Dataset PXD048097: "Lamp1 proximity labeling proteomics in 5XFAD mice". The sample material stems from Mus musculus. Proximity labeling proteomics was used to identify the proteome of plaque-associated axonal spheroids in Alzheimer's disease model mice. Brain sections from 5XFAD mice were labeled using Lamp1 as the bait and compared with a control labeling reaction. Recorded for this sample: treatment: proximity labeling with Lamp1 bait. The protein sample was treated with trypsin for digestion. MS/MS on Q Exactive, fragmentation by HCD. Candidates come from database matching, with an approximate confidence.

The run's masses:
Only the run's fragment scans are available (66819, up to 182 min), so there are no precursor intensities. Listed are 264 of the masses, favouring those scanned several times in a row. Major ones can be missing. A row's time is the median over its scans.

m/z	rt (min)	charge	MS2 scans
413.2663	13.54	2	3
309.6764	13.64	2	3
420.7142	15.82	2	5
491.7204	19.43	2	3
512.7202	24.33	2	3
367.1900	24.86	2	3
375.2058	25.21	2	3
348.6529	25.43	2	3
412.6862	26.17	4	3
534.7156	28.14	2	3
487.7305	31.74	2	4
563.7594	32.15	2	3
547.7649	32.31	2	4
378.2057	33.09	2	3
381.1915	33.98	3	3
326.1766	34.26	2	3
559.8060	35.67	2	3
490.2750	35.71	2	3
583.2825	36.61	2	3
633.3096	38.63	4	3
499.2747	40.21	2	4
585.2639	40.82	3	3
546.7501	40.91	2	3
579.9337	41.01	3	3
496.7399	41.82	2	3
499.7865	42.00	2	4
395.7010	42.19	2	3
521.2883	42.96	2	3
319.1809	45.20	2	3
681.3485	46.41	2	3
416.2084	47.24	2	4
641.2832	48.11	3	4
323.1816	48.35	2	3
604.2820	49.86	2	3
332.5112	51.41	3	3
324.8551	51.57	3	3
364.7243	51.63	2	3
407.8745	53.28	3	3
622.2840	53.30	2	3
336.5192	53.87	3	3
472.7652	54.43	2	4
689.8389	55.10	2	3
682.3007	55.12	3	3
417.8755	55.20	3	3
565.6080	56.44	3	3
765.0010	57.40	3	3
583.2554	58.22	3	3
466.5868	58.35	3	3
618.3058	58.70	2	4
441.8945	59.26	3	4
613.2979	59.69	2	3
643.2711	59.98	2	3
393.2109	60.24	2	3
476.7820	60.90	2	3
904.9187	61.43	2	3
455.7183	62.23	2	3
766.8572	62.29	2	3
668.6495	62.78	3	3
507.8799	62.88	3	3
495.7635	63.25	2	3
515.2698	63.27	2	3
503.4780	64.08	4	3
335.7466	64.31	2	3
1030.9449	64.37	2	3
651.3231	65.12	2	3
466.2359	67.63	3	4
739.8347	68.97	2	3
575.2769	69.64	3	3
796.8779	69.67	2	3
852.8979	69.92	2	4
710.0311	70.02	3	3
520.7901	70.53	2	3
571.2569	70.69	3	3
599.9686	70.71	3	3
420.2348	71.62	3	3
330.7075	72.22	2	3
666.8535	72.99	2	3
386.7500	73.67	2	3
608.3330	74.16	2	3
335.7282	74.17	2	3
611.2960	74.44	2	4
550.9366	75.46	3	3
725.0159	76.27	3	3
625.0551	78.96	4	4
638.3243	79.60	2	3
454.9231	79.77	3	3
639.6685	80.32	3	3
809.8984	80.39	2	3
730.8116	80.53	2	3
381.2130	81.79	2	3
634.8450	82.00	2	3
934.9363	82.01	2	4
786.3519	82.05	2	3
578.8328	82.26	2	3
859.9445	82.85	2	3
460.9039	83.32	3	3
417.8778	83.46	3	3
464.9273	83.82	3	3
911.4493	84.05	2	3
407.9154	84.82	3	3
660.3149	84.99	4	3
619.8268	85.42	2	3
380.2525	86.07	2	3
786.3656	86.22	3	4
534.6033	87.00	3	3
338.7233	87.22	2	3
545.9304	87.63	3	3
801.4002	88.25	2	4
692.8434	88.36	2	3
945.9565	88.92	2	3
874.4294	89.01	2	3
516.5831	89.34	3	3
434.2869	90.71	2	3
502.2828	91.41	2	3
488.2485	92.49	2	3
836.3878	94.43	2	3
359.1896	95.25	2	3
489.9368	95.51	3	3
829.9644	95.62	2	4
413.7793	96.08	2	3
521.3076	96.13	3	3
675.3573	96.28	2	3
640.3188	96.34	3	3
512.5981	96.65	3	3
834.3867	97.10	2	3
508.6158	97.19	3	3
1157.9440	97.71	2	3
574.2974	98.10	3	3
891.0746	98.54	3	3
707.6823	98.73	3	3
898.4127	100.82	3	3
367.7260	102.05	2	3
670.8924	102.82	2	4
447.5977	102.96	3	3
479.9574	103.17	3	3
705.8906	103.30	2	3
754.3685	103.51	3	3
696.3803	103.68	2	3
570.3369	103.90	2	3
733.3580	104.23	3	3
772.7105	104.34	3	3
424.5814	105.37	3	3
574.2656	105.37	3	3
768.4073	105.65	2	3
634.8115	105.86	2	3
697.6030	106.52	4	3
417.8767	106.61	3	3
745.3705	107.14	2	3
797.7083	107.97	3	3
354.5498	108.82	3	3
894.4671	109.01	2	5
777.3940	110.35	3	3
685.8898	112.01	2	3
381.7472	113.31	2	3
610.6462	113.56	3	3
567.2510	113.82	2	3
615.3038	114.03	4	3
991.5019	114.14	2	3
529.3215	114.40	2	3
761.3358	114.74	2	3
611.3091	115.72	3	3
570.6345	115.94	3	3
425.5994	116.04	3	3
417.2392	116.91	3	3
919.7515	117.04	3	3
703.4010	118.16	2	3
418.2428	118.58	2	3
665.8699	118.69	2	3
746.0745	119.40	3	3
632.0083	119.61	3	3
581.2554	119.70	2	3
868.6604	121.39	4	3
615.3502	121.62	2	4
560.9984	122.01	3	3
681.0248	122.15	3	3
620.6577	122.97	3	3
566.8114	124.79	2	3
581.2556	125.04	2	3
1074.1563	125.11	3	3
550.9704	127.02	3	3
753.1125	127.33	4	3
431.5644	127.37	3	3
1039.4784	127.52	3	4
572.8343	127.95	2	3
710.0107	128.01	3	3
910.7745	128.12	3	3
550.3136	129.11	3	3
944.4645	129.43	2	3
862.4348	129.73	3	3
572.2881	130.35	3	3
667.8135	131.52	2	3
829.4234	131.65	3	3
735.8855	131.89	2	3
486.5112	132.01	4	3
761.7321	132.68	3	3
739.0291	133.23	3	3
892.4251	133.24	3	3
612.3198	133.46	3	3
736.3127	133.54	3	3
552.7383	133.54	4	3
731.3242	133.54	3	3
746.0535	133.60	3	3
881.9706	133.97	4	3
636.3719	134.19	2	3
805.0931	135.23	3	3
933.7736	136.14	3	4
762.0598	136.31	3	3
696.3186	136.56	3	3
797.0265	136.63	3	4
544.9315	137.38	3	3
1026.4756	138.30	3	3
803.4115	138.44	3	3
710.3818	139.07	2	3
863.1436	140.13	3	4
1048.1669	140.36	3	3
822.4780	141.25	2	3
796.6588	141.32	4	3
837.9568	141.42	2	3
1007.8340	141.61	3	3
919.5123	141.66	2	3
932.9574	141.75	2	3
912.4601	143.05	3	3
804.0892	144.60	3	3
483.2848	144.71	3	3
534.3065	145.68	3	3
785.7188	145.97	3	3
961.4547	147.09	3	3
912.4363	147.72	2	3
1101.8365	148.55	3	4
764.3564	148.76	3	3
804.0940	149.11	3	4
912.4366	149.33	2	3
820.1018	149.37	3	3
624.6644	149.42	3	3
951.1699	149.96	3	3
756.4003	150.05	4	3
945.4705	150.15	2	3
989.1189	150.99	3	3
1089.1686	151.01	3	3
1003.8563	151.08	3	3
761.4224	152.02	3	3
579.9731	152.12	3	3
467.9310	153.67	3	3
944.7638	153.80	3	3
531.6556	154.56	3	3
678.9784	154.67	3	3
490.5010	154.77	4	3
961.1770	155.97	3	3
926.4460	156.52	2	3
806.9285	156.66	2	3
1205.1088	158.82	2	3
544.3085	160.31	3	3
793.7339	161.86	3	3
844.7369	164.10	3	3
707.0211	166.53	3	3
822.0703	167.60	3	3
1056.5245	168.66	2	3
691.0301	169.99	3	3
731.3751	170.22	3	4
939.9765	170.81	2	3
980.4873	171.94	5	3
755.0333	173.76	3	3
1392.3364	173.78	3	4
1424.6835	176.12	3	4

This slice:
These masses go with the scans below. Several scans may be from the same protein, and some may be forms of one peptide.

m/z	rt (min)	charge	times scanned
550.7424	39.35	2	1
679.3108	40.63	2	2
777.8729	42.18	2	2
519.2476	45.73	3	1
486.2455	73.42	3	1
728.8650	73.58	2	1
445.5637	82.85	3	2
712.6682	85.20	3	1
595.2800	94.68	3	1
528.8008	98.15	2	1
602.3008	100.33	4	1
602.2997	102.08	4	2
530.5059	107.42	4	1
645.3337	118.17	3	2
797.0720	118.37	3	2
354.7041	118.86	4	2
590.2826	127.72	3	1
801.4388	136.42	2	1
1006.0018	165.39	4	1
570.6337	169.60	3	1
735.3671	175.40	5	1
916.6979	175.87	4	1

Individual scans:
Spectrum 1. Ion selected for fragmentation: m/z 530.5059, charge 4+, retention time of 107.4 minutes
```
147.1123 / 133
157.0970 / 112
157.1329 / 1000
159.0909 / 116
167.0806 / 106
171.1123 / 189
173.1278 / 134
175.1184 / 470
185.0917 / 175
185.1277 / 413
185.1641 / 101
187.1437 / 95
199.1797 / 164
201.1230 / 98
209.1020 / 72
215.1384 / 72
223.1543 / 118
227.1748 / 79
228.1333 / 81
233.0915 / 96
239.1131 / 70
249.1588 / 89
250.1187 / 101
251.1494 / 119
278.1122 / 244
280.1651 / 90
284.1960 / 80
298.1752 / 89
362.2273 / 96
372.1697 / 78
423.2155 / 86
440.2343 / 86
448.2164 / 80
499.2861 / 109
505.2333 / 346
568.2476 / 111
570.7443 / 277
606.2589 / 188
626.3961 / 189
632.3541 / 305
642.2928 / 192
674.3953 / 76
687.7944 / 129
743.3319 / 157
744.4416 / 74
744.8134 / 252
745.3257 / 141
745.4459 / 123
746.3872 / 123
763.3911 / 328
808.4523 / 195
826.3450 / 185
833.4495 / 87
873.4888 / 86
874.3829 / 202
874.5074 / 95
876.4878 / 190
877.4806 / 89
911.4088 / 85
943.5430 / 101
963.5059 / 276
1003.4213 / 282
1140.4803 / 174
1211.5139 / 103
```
Top hit: AIIGLYNYAHEMTHGASDR
Estimated probability: 99%
Next best: none
Protein: Nck-associated protein 1 (Nckap1, P28660)
Labelled peaks:
a2 157.1329
int(IG) 171.1123
y1 175.1184
b2 185.1277
int(II-CO) 199.1797
int(AH) 209.1020
int(II) 227.1748
int(TH) 239.1131
int(YN-CO) 250.1187
int(YN) 278.1122
int(IIG) 284.1960
y7++ 372.1697
y4 448.2164
y5 505.2333
y10++ 570.7443
y11++ 606.2589
y6 642.2928
y12++ 687.7944
y7 743.3319
y13++ 744.8134
y14++ 826.3450
y8 874.3829
y16++ 911.4088
y9 1003.4213
y10 1140.4803
y11 1211.5139

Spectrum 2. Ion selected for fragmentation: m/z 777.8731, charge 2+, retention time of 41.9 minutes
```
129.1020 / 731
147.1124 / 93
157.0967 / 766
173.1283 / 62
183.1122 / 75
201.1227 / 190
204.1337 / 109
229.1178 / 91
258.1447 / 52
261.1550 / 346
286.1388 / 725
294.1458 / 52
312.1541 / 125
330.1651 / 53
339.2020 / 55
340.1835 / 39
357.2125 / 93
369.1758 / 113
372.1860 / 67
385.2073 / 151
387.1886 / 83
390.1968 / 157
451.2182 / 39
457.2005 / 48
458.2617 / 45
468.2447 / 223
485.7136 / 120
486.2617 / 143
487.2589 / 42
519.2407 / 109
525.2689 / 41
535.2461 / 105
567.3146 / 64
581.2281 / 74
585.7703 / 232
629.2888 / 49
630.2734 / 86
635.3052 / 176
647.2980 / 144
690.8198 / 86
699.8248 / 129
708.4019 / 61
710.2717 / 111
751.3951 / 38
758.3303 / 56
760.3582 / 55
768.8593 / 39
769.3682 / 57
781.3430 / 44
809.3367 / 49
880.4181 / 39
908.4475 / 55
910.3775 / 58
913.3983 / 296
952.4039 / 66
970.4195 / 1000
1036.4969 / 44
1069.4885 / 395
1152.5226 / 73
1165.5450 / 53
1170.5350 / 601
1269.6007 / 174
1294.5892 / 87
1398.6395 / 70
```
Top hit: GVEVTVGHEQEEGGK
Estimated probability: 99%
Next best: none
Protein: Glutamine amidotransferase-like class 1 domain-containing protein 3, mitochondrial (Gatd3, Q9D172)
Labelled peaks:
a2 129.1020
y1 147.1124
b2 157.0967
int(VT-CO) 173.1283
int(VT-H2O) 183.1122
int(VT) 201.1227
y2 204.1337
int(VE) 229.1178
a3 258.1447
y3 261.1550
b3 286.1388
int(EVT-H2O) 312.1541
int(EVT) 330.1651
a4 357.2125
y4-H2O 372.1860
b4 385.2073
y4 390.1968
y8++ 457.2005
b5-H2O 468.2447
y9++ 485.7136
y5 519.2407
y10++ 535.2461
b6-H2O 567.3146
y11++ 585.7703
y6-H2O 629.2888
y6-NH3 630.2734
y12++ 635.3052
y6 647.2980
y13-H2O++ 690.8198
y13++ 699.8248
y7-H2O 758.3303
parent-H2O++ 768.8593
b9 908.4475
y8 913.3983
y9-H2O 952.4039
y9 970.4195
b10 1036.4969
y10 1069.4885
y11-H2O 1152.5226
b11 1165.5450
y11 1170.5350
y12 1269.6007
b12 1294.5892
y13 1398.6395

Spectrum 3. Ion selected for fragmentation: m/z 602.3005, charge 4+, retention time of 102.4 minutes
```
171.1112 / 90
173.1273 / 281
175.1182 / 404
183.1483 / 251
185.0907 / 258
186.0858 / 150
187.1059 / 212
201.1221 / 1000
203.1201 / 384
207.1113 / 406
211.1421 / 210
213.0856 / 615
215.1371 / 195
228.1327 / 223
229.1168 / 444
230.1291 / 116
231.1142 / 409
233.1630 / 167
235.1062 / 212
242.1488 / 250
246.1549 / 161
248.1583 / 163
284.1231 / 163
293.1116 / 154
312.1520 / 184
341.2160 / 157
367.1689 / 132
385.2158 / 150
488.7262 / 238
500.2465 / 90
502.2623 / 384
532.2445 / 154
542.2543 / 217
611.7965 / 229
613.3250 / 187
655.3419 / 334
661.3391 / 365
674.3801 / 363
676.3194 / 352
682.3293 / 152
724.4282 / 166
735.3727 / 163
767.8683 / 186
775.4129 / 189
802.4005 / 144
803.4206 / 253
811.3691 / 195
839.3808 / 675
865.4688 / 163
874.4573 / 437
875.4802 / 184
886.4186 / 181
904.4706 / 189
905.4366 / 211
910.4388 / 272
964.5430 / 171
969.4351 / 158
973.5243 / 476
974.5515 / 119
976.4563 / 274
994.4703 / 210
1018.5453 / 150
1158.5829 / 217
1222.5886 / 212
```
Top hit: GGAEVQIFAPDVPQ(+0.98)M(+15.99)HVIDHTK
Estimated probability: 80%
Next best: none
Protein: Glutamine amidotransferase-like class 1 domain-containing protein 3, mitochondrial (Gatd3, Q9D172), if the peptide is right
Labelled peaks:
b3 186.0858
y2 248.1583
y3 385.2158
y4 500.2465
b6 542.2543
y10++ 611.7965
y5 613.3250
b7 655.3419
y11++ 661.3391
b8 802.4005
b16-NH3++ 839.3808
y10-CH4SO 1158.5829
y10 1222.5886

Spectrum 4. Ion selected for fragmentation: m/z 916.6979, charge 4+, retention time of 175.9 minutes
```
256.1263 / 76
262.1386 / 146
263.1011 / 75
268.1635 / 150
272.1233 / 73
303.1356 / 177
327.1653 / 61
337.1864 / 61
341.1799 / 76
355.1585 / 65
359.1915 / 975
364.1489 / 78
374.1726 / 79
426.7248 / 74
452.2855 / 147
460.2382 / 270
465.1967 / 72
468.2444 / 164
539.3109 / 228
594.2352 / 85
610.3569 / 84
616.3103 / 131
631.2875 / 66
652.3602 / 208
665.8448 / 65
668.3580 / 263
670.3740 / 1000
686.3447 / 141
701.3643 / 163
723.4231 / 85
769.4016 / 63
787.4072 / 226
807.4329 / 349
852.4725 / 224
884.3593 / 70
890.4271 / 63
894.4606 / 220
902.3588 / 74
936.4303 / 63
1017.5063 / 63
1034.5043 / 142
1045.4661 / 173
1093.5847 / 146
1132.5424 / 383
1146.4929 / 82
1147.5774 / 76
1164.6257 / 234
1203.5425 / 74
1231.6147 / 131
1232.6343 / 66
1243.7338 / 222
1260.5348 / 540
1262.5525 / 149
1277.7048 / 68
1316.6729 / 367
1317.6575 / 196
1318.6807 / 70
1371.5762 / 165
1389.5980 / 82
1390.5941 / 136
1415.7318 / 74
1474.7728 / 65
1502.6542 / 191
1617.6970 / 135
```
Top hit: IAPVASALETTFDVVAAFSGVDLEGGTC(+47.98)SHPLTPDK
Estimated probability: 90%
Next best: none
Protein: Isoleucine--tRNA ligase, mitochondrial (Iars2, Q8BIJ6)
Labelled peaks:
y2 262.1386
int(FD) 263.1011
int(APV) 268.1635
int(GVD) 272.1233
y3-H2O 341.1799
y3 359.1915
int(TFD) 364.1489
b5 452.2855
y4 460.2382
int(TTFD) 465.1967
b6 539.3109
b7 610.3569
y6-H2O 652.3602
y6 670.3740
y7 807.4329
b9 852.4725
y8 894.4606
y9 1045.4661
y10 1146.4929
y11 1203.5425
y12 1260.5348
b13 1316.6729
y13-H2O 1371.5762
y13 1389.5980
y13 M+1 1390.5941
b14 1415.7318
y14 1502.6542
y15 1617.6970

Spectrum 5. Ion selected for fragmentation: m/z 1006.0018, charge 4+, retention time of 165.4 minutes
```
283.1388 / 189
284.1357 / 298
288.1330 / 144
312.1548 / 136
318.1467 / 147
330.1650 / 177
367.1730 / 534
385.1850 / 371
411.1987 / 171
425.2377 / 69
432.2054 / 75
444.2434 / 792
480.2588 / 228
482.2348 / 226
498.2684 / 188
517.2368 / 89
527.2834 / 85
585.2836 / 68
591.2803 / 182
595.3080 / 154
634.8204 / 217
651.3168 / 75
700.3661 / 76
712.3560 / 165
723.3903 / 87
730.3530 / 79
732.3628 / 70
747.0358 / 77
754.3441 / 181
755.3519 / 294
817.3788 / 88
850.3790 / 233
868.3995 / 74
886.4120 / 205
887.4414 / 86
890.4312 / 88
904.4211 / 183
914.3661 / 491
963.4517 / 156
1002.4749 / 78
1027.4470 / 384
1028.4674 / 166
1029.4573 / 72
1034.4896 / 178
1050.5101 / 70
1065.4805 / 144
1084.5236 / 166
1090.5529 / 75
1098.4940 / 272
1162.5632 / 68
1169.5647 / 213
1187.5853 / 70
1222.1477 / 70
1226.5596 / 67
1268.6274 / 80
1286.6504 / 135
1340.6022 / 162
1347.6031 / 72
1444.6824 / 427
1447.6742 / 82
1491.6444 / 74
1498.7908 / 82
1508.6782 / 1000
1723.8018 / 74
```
Top hit: LESLTDASSPVSVLVWTTQPWTIPANQAIC(+57.02)YM(+15.99)PEAK as its M+1 isotope
Estimated probability: 90%
Next best: none
Protein: Isoleucine--tRNA ligase, mitochondrial (Iars2, Q8BIJ6)
Labelled peaks:
int(PAN) 283.1388
int(PW) 284.1357
int(WT) 288.1330
b3-H2O 312.1548
b3 330.1650
int(PWT-H2O) 367.1730
int(PWT) 385.1850
int(PANQ) 411.1987
b4-H2O 425.2377
y4 444.2434
int(PANQA) 482.2348
int(PWTI) 498.2684
int(WTTQ) 517.2368
y5-CH4SO 527.2834
y5 591.2803
b7-H2O 712.3560
b7 730.3530
y6 754.3441
y6 M+1 755.3519
b8 817.3788
y7-CH4SO 850.3790
b9-H2O 886.4120
b9 904.4211
y7 914.3661
y8-CH4SO 963.4517
y8 1027.4470
y9-CH4SO 1034.4896
y9 1098.4940
b12-H2O 1169.5647
b12 1187.5853
y10 1226.5596
b13-H2O 1268.6274
b13 1286.6504
y11 1340.6022
y13-CH4SO 1444.6824
y13-NH3 1491.6444
b15 1498.7908
y13 1508.6782

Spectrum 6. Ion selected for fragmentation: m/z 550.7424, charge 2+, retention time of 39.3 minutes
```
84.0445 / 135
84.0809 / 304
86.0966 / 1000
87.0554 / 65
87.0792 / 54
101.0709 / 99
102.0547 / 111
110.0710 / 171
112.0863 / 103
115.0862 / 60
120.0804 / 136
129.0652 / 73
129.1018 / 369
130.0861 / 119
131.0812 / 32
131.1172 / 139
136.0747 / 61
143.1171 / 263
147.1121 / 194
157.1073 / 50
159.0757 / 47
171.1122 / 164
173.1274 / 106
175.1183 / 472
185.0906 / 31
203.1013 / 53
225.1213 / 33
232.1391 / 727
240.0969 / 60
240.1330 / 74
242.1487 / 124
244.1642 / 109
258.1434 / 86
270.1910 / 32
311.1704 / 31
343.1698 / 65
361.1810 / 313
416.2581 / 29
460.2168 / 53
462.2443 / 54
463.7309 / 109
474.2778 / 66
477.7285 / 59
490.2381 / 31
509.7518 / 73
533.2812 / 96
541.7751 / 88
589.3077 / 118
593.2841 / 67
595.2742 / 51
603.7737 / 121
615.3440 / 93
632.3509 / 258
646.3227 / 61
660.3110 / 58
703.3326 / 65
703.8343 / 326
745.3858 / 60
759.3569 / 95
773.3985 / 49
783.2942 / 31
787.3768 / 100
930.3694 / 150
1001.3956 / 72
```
Top hit: VAFRDC(+47.98)EGR
Estimated probability: 90%
Next best: none
Protein: Fascin (Fscn1, Q61553)
Labelled peaks:
immonium E-H2O 84.0445
immonium E 102.0547
immonium R-NH3 112.0863
immonium F 120.0804
a2 143.1171
y1-H2O 157.1073
b2 171.1122
y1 175.1183
y2 232.1391
y3-H2O 343.1698
y3 361.1810
b4 474.2778
int(AFRD) 490.2381
b5 589.3077
y6 783.2942
y7 930.3694
y8 1001.3956

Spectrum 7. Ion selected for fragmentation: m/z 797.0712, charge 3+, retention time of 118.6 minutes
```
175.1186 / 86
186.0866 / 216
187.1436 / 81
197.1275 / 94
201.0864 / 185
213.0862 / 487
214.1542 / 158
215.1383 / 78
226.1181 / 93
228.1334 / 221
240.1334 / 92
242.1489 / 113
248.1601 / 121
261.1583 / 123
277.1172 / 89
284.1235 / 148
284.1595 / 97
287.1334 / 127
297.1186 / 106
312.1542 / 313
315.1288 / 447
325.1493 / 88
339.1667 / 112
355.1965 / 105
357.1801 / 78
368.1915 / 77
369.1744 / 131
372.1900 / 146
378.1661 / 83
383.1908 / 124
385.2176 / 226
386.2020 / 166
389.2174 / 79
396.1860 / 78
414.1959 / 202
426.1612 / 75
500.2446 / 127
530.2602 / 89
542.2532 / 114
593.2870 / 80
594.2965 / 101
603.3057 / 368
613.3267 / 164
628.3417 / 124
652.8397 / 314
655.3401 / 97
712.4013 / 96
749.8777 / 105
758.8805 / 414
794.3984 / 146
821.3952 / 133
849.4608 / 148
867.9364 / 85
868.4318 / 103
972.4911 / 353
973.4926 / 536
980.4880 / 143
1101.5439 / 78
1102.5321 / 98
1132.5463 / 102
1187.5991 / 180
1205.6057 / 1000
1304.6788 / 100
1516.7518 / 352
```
Top hit: GGAEVQIFAPDVPQMHVIDHTK
Estimated probability: 99%
Next best: none
Protein: Glutamine amidotransferase-like class 1 domain-containing protein 3, mitochondrial (Gatd3, Q9D172)
Labelled peaks:
b3 186.0866
int(VP) 197.1275
int(AE) 201.0864
int(PD) 213.0862
int(QI-CO) 214.1542
int(PQ) 226.1181
int(VQ) 228.1334
int(QI) 242.1489
y2 248.1601
int(IF) 261.1583
int(APD) 284.1235
a4 287.1334
b4-H2O 297.1186
int(PDV) 312.1542
b4 315.1288
y3-NH3 368.1915
int(APDV) 383.1908
y3 385.2176
a5 386.2020
int(QIF) 389.2174
b5-H2O 396.1860
b5 414.1959
y4 500.2446
b6 542.2532
int(PQMHV) 593.2870
y10-H2O++ 594.2965
y10++ 603.3057
y5 613.3267
y11++ 652.8397
b7 655.3401
y6 712.4013
y13-H2O++ 749.8777
y13++ 758.8805
y14++ 794.3984
y7 849.4608
y15++ 867.9364
y15++ M+1 868.4318
y8 980.4880
y10-H2O 1187.5991
y10 1205.6057
y11 1304.6788
y13 1516.7518

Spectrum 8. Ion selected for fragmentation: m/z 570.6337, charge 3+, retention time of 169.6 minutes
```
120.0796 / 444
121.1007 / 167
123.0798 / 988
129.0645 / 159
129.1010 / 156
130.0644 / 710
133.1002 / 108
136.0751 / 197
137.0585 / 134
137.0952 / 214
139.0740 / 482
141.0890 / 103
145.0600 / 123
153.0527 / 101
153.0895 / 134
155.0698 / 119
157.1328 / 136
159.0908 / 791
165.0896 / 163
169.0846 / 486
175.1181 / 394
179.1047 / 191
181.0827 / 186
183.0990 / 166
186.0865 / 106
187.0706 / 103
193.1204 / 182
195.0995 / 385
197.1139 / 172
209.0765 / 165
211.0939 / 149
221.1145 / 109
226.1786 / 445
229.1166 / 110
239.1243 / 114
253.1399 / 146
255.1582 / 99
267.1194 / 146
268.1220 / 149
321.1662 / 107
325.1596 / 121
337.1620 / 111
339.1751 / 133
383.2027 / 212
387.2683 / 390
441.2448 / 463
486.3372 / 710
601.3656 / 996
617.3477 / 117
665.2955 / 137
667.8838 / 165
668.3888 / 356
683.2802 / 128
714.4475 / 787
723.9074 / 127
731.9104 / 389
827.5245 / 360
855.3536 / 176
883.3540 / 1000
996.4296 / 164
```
Top hit: SC(+57.02)QTALAEILDVLVR plus a sodium ion in place of a proton (+21.982 Da), site not determined
Estimated probability: 90%
Next best: none
Protein: Isoleucine--tRNA ligase, mitochondrial (Iars2, Q8BIJ6)
Labelled peaks:
y1 175.1181
y3 387.2683
y4 486.3372
y5 601.3656
y12++ 667.8838
y6 714.4475
y13++ 731.9104
y7 827.5245
a8 855.3536
b8 883.3540
b9 996.4296

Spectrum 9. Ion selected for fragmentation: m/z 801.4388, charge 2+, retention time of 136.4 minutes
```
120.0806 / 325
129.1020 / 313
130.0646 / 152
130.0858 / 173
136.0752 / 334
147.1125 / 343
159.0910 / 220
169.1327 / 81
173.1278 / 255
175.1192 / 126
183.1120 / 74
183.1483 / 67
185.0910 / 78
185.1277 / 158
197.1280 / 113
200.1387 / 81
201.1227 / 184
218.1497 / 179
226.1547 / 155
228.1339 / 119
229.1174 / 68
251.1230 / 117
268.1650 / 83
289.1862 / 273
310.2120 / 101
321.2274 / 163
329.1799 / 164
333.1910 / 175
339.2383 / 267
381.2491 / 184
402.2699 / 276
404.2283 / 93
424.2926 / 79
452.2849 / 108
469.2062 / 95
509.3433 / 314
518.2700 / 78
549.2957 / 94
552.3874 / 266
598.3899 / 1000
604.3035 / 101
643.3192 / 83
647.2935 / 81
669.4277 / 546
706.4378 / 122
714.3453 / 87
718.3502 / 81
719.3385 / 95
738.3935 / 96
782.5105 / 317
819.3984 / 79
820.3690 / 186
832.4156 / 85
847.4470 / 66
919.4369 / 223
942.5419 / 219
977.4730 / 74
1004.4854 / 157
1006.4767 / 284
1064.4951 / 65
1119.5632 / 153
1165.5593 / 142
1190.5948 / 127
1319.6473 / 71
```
Top hit: KPIGLC(+47.98)C(+57.02)IAPVLAAK
Estimated probability: 90%
Next best: none
Protein: Glutamine amidotransferase-like class 1 domain-containing protein 3, mitochondrial (Gatd3, Q9D172)
Labelled peaks:
y1-H2O 129.1020
y1-NH3 130.0858
y1 147.1125
int(PV-CO) 169.1327
int(IA) 185.1277
int(PV) 197.1280
y2-H2O 200.1387
y2-NH3 201.1227
y2 218.1497
b2 226.1547
int(PIG) 268.1650
y3 289.1862
int(PVL) 310.2120
b3-H2O 321.2274
b3 339.2383
int(PIGL) 381.2491
y4 402.2699
int(PVLAA) 452.2849
b5 509.3433
y6 598.3899
y7 669.4277
y8 782.5105
b7 820.3690
y9 942.5419
b9 1004.4854

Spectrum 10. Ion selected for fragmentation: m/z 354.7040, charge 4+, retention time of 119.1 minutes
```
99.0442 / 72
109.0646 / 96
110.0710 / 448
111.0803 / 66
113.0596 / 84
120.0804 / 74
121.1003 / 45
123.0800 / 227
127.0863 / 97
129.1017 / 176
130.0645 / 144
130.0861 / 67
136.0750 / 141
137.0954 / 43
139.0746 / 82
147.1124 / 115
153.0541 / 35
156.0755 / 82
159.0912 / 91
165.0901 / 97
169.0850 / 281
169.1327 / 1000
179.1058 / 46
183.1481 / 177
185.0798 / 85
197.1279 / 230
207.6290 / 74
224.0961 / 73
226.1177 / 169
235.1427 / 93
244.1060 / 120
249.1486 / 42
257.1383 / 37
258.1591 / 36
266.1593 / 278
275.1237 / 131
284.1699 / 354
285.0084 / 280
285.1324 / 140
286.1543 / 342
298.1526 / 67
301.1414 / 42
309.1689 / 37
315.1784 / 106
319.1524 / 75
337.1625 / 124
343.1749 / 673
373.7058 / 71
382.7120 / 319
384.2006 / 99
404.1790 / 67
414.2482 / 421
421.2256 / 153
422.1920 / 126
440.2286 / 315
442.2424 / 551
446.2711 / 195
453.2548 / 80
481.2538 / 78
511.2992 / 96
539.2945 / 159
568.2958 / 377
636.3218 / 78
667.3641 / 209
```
Top hit: VWGVPIPVFHHK
Estimated probability: 99%
Next best: none
Protein: Isoleucine--tRNA ligase, mitochondrial (Iars2, Q8BIJ6)
Labelled peaks:
immonium H 110.0710
immonium F 120.0804
y1-H2O 129.1017
y1-NH3 130.0861
y1 147.1124
immonium W 159.0912
a2 258.1591
y2-H2O 266.1593
y2 284.1699
b2 286.1543
a3 315.1784
b3 343.1749
y6++ 382.7120
int(VFH) 384.2006
a4 414.2482
y3 421.2256
int(FHH) 422.1920
int(WGVP) 440.2286
b4 442.2424
int(PVFH) 481.2538
a5 511.2992
b5 539.2945
y4 568.2958
y5 667.3641

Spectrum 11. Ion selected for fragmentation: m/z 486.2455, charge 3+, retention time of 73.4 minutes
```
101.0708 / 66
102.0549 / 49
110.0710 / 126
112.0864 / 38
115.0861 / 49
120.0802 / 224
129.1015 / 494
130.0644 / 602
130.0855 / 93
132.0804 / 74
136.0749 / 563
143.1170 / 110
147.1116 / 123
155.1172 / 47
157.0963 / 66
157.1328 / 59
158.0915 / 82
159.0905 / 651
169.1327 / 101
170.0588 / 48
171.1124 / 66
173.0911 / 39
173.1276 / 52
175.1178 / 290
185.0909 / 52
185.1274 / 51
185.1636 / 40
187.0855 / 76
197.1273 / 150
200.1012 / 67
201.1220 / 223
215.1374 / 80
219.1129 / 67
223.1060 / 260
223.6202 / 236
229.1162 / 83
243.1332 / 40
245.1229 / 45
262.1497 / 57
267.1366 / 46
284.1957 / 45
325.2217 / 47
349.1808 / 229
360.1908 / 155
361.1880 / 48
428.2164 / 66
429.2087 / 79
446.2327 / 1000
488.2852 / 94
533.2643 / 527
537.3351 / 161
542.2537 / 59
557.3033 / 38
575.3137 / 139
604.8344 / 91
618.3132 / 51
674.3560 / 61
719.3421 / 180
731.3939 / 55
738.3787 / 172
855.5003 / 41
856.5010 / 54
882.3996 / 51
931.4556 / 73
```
Top hit: SYKPVYWSPSSR
Estimated probability: 99%
Next best: none
Protein: Isoleucine--tRNA ligase, mitochondrial (Iars2, Q8BIJ6)
Labelled peaks:
immonium R-NH3 112.0864
immonium Y 136.0749
int(SP-CO) 157.0963
y1-NH3 158.0915
immonium W 159.0905
int(PV-CO) 169.1327
y1 175.1178
int(SP) 185.0909
int(PV) 197.1273
a2 223.1060
y4++ 223.6202
y2-NH3 245.1229
y2 262.1497
y5++ 267.1366
int(KPV) 325.2217
y3 349.1808
int(PVY) 360.1908
b3-H2O 361.1880
y4-NH3 429.2087
y4 446.2327
int(YKPV) 488.2852
y5 533.2643
b5-H2O 557.3033
b5 575.3137
y6 719.3421
b6 738.3787
y7 882.3996

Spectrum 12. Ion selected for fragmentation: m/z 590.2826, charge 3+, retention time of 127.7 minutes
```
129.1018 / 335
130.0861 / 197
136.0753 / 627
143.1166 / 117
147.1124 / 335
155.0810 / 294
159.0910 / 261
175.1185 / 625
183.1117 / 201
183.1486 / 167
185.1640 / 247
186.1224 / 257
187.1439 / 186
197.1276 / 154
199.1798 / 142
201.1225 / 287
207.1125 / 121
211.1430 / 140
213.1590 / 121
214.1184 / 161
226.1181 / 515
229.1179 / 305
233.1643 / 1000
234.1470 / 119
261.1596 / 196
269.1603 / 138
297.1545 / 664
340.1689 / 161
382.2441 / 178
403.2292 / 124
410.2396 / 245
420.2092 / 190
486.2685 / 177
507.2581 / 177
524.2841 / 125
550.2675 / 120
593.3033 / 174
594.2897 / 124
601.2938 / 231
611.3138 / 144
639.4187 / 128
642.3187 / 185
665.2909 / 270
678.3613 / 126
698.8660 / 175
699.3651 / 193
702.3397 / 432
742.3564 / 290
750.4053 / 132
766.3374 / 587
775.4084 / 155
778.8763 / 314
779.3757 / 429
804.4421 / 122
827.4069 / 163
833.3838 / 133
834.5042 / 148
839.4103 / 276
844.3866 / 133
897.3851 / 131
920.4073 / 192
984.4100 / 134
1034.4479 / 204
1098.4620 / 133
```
Top hit: FIPGAALNSMTDM(+15.99)LDR as its M+1 isotope
Estimated probability: 90%
Next best: FIPGAALN(+0.98)SMTDM(+15.99)LDR (prob. 5%)
Protein: Isoleucine--tRNA ligase, mitochondrial (Iars2, Q8BIJ6)
Labelled peaks (top candidate):
y1 175.1185
int(PGA) 226.1181
a2 233.1643
b2 261.1596
int(PGAA) 297.1545
y3 403.2292
int(PGAAL) 410.2396
b5 486.2685
int(PGAALN) 524.2841
y4 550.2675
y5-CH4SO 601.2938
y5 665.2909
y6-CH4SO 702.3397
y6 766.3374
y7-CH4SO 833.3838
y7 897.3851
y8-CH4SO 920.4073
y8 984.4100
y9 1098.4620

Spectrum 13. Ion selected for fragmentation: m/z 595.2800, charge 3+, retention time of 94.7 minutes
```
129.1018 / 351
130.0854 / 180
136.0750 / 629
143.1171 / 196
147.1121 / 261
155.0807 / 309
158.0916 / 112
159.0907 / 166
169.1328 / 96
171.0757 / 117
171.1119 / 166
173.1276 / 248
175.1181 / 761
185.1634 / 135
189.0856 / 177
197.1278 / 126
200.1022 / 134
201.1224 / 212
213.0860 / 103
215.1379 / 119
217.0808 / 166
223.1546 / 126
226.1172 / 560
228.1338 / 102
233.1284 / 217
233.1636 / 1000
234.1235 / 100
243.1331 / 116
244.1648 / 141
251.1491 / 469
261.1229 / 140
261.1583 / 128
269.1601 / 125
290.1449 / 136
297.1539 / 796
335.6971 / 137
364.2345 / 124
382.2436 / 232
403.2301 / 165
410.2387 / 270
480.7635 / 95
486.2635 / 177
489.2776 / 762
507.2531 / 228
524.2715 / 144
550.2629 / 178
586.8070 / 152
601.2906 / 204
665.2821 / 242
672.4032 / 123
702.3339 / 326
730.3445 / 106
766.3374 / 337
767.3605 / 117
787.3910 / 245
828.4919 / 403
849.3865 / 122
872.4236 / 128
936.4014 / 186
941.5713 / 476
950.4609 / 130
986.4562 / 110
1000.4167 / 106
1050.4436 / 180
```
Top hit: FIPGAALNSM(+15.99)TDM(+15.99)LDR
Estimated probability: 90%
Next best: none
Protein: Isoleucine--tRNA ligase, mitochondrial (Iars2, Q8BIJ6)
Labelled peaks:
y1-NH3 158.0916
y1 175.1181
int(GAA) 200.1022
int(PGA) 226.1172
a2 233.1636
b2 261.1583
y2 290.1449
int(PGAA) 297.1539
y3 403.2301
int(PGAAL) 410.2387
b5 486.2635
y4 550.2629
y5-CH4SO 601.2906
y6-CH4SO 702.3339
y6 766.3374
y8-CH4SO 936.4014
y9-CH4SO 1050.4436

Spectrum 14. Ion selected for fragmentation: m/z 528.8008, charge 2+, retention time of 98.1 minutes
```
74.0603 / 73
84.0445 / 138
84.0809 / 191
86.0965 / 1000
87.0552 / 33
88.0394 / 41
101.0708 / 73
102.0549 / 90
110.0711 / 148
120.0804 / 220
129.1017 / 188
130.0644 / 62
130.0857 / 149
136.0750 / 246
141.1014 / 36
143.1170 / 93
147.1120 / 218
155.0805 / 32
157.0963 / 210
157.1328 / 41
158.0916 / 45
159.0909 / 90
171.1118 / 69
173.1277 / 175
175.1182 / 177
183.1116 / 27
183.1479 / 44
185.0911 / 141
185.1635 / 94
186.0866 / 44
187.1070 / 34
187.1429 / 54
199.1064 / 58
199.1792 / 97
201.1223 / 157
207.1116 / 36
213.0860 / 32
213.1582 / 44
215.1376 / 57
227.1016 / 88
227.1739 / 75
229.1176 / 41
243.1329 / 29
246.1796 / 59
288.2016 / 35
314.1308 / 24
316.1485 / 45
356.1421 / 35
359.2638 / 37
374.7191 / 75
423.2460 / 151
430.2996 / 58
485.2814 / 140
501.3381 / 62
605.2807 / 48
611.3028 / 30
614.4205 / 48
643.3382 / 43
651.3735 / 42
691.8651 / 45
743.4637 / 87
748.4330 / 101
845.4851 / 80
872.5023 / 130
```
Top hit: SPEELAALVK
Estimated probability: 99%
Next best: none
Protein: Geranylgeranyl transferase type-2 subunit alpha (Rabggta, Q9JHK4)
Labelled peaks:
immonium E-H2O 84.0445
immonium K-NH3 84.0809
immonium L/I 86.0965
immonium E 102.0549
y1-H2O 129.1017
y1-NH3 130.0857
y1 147.1120
a2 157.0963
b2 185.0911
y2 246.1796
b3 314.1308
int(PEE) 356.1421
y3 359.2638
y4 430.2996
y9++ 485.2814
y5 501.3381
int(PEELAA) 611.3028
y6 614.4205
y7 743.4637
y8 872.5023

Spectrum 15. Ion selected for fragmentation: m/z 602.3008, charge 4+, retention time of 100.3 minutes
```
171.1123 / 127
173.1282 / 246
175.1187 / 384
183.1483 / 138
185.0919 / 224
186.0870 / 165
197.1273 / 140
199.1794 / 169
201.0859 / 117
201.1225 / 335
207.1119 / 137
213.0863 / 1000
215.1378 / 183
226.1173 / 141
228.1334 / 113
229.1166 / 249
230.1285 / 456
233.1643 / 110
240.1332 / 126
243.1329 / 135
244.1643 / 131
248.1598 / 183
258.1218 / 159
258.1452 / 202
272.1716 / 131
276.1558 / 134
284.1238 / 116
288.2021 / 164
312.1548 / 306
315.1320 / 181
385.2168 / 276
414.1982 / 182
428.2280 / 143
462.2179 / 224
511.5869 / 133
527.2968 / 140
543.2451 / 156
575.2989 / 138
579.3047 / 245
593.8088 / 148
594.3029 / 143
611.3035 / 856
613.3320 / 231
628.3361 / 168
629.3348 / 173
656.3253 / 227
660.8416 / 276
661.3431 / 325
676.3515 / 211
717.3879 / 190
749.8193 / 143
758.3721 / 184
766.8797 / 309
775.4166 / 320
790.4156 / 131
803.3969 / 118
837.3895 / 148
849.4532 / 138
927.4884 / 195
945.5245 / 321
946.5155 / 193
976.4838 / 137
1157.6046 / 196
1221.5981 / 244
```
Relative to scan 7, the neutral mass is about 16.98 Da heavier. The peaks in common include scan 7's b3, b4, b5, y2, y3, y5 and y7.
Top hit: GGAEVQ(+0.98)IFAPDVPQM(+15.99)HVIDHTK
Estimated probability: 95%
Next best: none
Protein: Glutamine amidotransferase-like class 1 domain-containing protein 3, mitochondrial (Gatd3, Q9D172)
Labelled peaks:
b3 186.0870
y2 248.1598
int(APD) 284.1238
int(PDV) 312.1548
b4 315.1320
y3 385.2168
b5 414.1982
y13+++ 511.5869
b6 543.2451
y10-CH4SO++ 579.3047
y10++ 611.3035
y5 613.3320
b7 656.3253
y11++ 660.8416
y11++ M+1 661.3431
y13-NH3++ 758.3721
y13++ 766.8797
b8 803.3969
y7 849.4532
y10-CH4SO 1157.6046
y10 1221.5981

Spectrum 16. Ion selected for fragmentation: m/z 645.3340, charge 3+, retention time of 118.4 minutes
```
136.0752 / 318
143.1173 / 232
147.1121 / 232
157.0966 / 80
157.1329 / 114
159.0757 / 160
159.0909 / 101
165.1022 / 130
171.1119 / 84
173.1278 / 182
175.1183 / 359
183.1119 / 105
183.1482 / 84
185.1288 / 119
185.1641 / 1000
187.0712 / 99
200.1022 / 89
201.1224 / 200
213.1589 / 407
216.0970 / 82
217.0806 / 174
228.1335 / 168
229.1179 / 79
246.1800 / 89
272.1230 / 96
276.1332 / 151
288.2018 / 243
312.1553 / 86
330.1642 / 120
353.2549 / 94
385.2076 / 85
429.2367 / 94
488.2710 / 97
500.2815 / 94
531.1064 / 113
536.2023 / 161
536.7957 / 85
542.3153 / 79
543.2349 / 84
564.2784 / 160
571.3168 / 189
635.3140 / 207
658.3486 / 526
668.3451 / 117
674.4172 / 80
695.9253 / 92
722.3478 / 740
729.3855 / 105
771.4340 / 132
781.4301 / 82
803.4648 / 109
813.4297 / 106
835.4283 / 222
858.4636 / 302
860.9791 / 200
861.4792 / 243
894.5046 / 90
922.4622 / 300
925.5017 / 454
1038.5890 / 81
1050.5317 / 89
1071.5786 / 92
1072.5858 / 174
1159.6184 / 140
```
Top hit: VLSELGVDAQSLSAM(+15.99)EIR
Estimated probability: 99%
Next best: none
Protein: Isoleucine--tRNA ligase, mitochondrial (Iars2, Q8BIJ6)
Labelled peaks:
y1 175.1183
a2 185.1641
b2 213.1589
int(GVD) 272.1230
y2 288.2018
int(LSE-H2O) 312.1553
int(LSE) 330.1642
int(LGVD) 385.2076
b4 429.2367
y4-CH4SO 500.2815
b5 542.3153
y4 564.2784
y5-CH4SO 571.3168
y5 635.3140
y6-CH4SO 658.3486
y6 722.3478
y7-CH4SO 771.4340
b8 813.4297
y7 835.4283
y8-CH4SO 858.4636
y8 922.4622
y9 1050.5317

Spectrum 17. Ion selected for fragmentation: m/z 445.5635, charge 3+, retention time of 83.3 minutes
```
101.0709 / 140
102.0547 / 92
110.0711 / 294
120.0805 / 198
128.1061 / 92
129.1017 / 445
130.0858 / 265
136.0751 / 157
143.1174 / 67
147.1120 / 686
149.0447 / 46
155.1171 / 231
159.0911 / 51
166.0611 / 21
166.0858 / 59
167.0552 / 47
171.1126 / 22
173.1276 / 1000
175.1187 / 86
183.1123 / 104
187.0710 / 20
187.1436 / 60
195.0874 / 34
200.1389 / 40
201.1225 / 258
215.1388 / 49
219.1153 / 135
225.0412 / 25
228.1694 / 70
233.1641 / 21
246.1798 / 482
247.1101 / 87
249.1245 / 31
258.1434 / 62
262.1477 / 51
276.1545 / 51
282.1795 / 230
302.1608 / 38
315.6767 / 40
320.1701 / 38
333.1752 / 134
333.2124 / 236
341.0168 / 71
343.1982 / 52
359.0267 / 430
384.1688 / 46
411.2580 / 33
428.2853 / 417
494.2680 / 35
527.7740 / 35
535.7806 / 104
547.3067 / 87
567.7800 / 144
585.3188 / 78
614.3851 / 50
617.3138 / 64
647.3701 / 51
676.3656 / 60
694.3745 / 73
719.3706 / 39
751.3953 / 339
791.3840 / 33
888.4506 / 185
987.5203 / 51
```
Top hit: TVM(+15.99)VHGFTLGEK
Estimated probability: 99%
Next best: none
Protein: Isoleucine--tRNA ligase, mitochondrial (Iars2, Q8BIJ6)
Labelled peaks:
immonium E 102.0547
immonium H 110.0711
immonium F 120.0805
y1-H2O 129.1017
y1-NH3 130.0858
int(LG-CO) 143.1174
y1 147.1120
int(LG) 171.1126
a2 173.1276
b2-H2O 183.1123
int(GE) 187.0710
int(TL-CO) 187.1436
int(HG) 195.0874
b2 201.1225
int(TL) 215.1388
int(VM(+15.99)-CO) 219.1153
int(VM(+15.99)) 247.1101
int(FT) 249.1245
y2-H2O 258.1434
y2 276.1545
y3 333.1752
int(M(+15.99)VH) 384.1688
y9++ 494.2680
y10-CH4SO++ 535.7806
y5 547.3067
y10++ 567.7800
y11-CH4SO++ 585.3188
y11++ 617.3138
y6-H2O 676.3656
y6 694.3745
y7 751.3953
y8 888.4506
y9 987.5203

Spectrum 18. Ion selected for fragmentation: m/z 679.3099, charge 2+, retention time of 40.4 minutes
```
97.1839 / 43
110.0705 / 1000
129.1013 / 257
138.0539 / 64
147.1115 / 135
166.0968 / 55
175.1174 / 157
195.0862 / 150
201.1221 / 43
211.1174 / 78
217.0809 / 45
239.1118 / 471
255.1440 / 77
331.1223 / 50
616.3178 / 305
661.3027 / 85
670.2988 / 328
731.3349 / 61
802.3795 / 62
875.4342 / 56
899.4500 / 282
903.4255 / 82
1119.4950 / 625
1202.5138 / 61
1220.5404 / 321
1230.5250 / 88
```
Top hit: HTSETADALC(+57.02)PR
Estimated probability: 99%
Next best: none
Protein: Isoleucine--tRNA ligase, mitochondrial (Iars2, Q8BIJ6)
Labelled peaks:
immonium H 110.0705
y1 175.1174
a2 211.1174
int(SE) 217.0809
b2 239.1118
y2-NH3 255.1440
y5 616.3178
parent-H2O++ 670.2988
y7 802.3795
y8 903.4255
y10 1119.4950
y11 1220.5404

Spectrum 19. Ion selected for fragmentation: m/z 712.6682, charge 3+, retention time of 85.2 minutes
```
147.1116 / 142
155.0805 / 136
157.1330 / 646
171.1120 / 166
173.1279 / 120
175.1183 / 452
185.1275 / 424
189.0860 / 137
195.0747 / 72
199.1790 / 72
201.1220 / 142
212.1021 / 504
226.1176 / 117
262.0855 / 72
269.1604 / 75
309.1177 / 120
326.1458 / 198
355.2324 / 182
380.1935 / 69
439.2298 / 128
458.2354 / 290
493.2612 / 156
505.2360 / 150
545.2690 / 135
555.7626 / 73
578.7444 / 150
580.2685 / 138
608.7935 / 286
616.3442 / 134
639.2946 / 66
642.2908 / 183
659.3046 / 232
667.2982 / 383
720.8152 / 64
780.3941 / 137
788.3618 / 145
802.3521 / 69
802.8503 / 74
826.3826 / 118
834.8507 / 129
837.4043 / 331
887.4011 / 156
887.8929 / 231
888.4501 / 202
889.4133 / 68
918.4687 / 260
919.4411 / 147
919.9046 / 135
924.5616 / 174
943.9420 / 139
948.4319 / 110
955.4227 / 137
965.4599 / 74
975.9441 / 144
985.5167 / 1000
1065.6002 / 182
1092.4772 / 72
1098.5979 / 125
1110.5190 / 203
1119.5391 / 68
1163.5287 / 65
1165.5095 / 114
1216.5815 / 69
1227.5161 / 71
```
Against scan 1, the neutral mass is about 16.99 Da heavier. Recurring here: scan 1's b2, y1, y5 and y6. Shifted by that mass, divided by the ion's charge: that scan's y14++ to 834.8507, y16++ to 919.9046.
Top hit: AIIGLYN(+0.98)YAHEM(+15.99)THGASDR
Estimated probability: 60%
Next best: AIIGLYNYAHEM(+15.99)THGASDR as its M+1 isotope (prob. 35%)
Protein: Nck-associated protein 1 (Nckap1, P28660)
Labelled peaks (top candidate):
a2 157.1330
y1 175.1183
b2 185.1275
b4 355.2324
y5 505.2360
y10++ 578.7444
y6 642.2908
y8-CH4SO 826.3826
y14++ 834.8507
y16-CH4SO++ 887.8929
y16++ 919.9046
y9-CH4SO 955.4227
y10-CH4SO 1092.4772
y11 1227.5161

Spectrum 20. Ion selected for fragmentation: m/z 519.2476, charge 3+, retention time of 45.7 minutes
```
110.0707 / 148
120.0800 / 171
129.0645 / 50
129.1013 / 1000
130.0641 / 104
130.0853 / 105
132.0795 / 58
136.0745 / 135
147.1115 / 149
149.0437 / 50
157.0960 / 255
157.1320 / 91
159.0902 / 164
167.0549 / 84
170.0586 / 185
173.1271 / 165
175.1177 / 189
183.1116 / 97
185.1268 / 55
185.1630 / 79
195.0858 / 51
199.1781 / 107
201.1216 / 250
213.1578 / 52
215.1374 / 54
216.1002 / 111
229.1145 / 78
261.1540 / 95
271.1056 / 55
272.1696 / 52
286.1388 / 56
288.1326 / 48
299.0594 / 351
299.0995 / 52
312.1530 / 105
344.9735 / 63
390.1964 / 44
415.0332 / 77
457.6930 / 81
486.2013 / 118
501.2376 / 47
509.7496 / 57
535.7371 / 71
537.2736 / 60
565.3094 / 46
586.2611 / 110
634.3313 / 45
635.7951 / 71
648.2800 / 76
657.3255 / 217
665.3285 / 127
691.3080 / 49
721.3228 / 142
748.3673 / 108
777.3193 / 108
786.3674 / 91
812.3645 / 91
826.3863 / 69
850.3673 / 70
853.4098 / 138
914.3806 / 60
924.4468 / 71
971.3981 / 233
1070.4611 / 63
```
Compared with scan 2, the neutral mass is about 0.99 Da heavier. Shared peaks include that scan's b2, b3, y1, y3 and y4. Shifted by that mass, divided by the ion's charge: that scan's y6 to 648.2800, y8 to 914.3806, y8++ to 457.6930, y9 to 971.3981, y9++ to 486.2013.
Top hit: GVEVTVGHEQ(+0.98)EEGGK
Estimated probability: 95%
Next best: none
Protein: Glutamine amidotransferase-like class 1 domain-containing protein 3, mitochondrial (Gatd3, Q9D172)
Labelled peaks:
immonium H 110.0707
a2 129.1013
y1-NH3 130.0853
y1 147.1115
b2 157.0960
y3 261.1540
b3 286.1388
y4 390.1964
y8++ 457.6930
y9++ 486.2013
y10++ 535.7371
y11++ 586.2611
y12++ 635.7951
y6 648.2800
y13-H2O++ 691.3080
y7 777.3193
y8 914.3806
y9 971.3981
y10 1070.4611

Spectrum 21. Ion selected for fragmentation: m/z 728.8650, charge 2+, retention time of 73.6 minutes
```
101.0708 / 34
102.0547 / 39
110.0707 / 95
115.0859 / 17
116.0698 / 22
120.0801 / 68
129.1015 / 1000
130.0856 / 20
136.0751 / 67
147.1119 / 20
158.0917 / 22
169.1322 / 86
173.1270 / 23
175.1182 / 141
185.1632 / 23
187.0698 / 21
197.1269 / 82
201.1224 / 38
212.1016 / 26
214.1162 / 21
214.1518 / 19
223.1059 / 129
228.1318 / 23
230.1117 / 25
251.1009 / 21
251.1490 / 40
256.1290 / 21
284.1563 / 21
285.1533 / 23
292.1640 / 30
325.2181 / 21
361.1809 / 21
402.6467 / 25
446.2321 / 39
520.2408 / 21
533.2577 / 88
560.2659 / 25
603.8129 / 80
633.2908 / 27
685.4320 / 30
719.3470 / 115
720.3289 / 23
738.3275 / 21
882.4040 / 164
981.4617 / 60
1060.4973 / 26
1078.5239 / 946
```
The same neutral mass as scan 11, at another charge and at about the same time. The peaks in common include scan 11's y1, y4, y6 and y7.
Top hit: SYKPVYWSPSSR
Estimated probability: 99%
Next best: none
Protein: Isoleucine--tRNA ligase, mitochondrial (Iars2, Q8BIJ6)
Labelled peaks:
immonium Y 136.0751
y1-NH3 158.0917
int(PV-CO) 169.1322
y1 175.1182
int(PV) 197.1269
a2 223.1059
b2 251.1009
int(YK) 292.1640
b3-H2O 361.1809
y4 446.2321
y10++ 603.8129
b11-NH3++ 633.2908
y6 719.3470
y7 882.4040
y9 1078.5239

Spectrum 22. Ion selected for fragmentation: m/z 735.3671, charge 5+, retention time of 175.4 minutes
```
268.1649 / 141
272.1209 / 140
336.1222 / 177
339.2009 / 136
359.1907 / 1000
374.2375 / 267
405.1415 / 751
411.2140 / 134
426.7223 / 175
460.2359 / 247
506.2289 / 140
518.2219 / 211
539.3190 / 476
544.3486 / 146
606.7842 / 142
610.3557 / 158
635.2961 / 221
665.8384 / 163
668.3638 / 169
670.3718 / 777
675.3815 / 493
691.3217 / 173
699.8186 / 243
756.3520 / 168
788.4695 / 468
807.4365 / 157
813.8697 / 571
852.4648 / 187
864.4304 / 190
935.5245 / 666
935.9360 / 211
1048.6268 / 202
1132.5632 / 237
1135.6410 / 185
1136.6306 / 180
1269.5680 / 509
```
Relative to scan 4, this peptide measures about 9.04 Da heavier. The peaks in common include that scan's b6, b7, b9, y3, y4, y6 and y7. Moved by the same mass: scan 4's y12 to 1269.5680.
Top hit: IAPVASALETTFDVVAAFSGVDLEGGTC(+57.02)SHPLTPDK
Estimated probability: 90%
Next best: none
Protein: Isoleucine--tRNA ligase, mitochondrial (Iars2, Q8BIJ6)
Labelled peaks:
int(APV) 268.1649
int(GVD) 272.1209
int(APVA) 339.2009
y3 359.1907
y4 460.2359
b6 539.3190
y11++ 606.7842
b7 610.3557
y12++ 635.2961
y6 670.3718
y13++ 699.8186
y14++ 756.3520
y7 807.4365
y15++ 813.8697
b9 852.4648
b10-H2O 935.5245
y12 1269.5680

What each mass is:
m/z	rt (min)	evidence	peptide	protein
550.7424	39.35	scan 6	VAFRDC(+47.98)EGR	Fscn1
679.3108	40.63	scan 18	HTSETADALC(+57.02)PR	Iars2
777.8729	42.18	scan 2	GVEVTVGHEQEEGGK	Gatd3
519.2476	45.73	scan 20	GVEVTVGHEQ(+0.98)EEGGK	Gatd3
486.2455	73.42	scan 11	SYKPVYWSPSSR	Iars2
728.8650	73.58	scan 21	SYKPVYWSPSSR	Iars2
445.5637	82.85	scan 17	TVM(+15.99)VHGFTLGEK	Iars2
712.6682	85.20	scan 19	AIIGLYN(+0.98)YAHEM(+15.99)THGASDR (uncertain)	Nckap1
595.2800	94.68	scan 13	FIPGAALNSM(+15.99)TDM(+15.99)LDR	Iars2
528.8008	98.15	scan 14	SPEELAALVK	Rabggta
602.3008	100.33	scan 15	GGAEVQ(+0.98)IFAPDVPQM(+15.99)HVIDHTK	Gatd3
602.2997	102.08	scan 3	GGAEVQIFAPDVPQ(+0.98)M(+15.99)HVIDHTK (uncertain)	Gatd3, if the peptide is right
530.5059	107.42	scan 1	AIIGLYNYAHEMTHGASDR	Nckap1
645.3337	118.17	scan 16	VLSELGVDAQSLSAM(+15.99)EIR	Iars2
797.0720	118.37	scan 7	GGAEVQIFAPDVPQMHVIDHTK	Gatd3
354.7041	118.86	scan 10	VWGVPIPVFHHK	Iars2
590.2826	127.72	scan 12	FIPGAALNSMTDM(+15.99)LDR as its M+1 isotope	Iars2
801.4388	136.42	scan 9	KPIGLC(+47.98)C(+57.02)IAPVLAAK	Gatd3
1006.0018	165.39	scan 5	LESLTDASSPVSVLVWTTQPWTIPANQAIC(+57.02)YM(+15.99)PEAK as its M+1 isotope	Iars2
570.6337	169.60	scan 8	SC(+57.02)QTALAEILDVLVR + a sodium ion in place of a proton (+21.982 Da) (site open)	Iars2
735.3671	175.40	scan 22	IAPVASALETTFDVVAAFSGVDLEGGTC(+57.02)SHPLTPDK	Iars2
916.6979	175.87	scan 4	IAPVASALETTFDVVAAFSGVDLEGGTC(+47.98)SHPLTPDK	Iars2

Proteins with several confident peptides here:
- Scans 2, 7, 9, 15 and 20: 3 peptides of Glutamine amidotransferase-like class 1 domain-containing protein 3, mitochondrial (Gatd3, Q9D172). These scans cover residues 71-92, 169-183 and 187-201 of its 266 residues. Scan 3 may belong here too.
- Scans 4, 5, 8, 10, 11, 12, 13, 16, 17, 18, 21 and 22: 9 peptides of Isoleucine--tRNA ligase, mitochondrial (Iars2, Q8BIJ6). These scans cover residues 164-181, 239-250, 282-317, 337-372, 501-516, 527-538, 650-661, 818-832 and 993-1004 of its 1012 residues.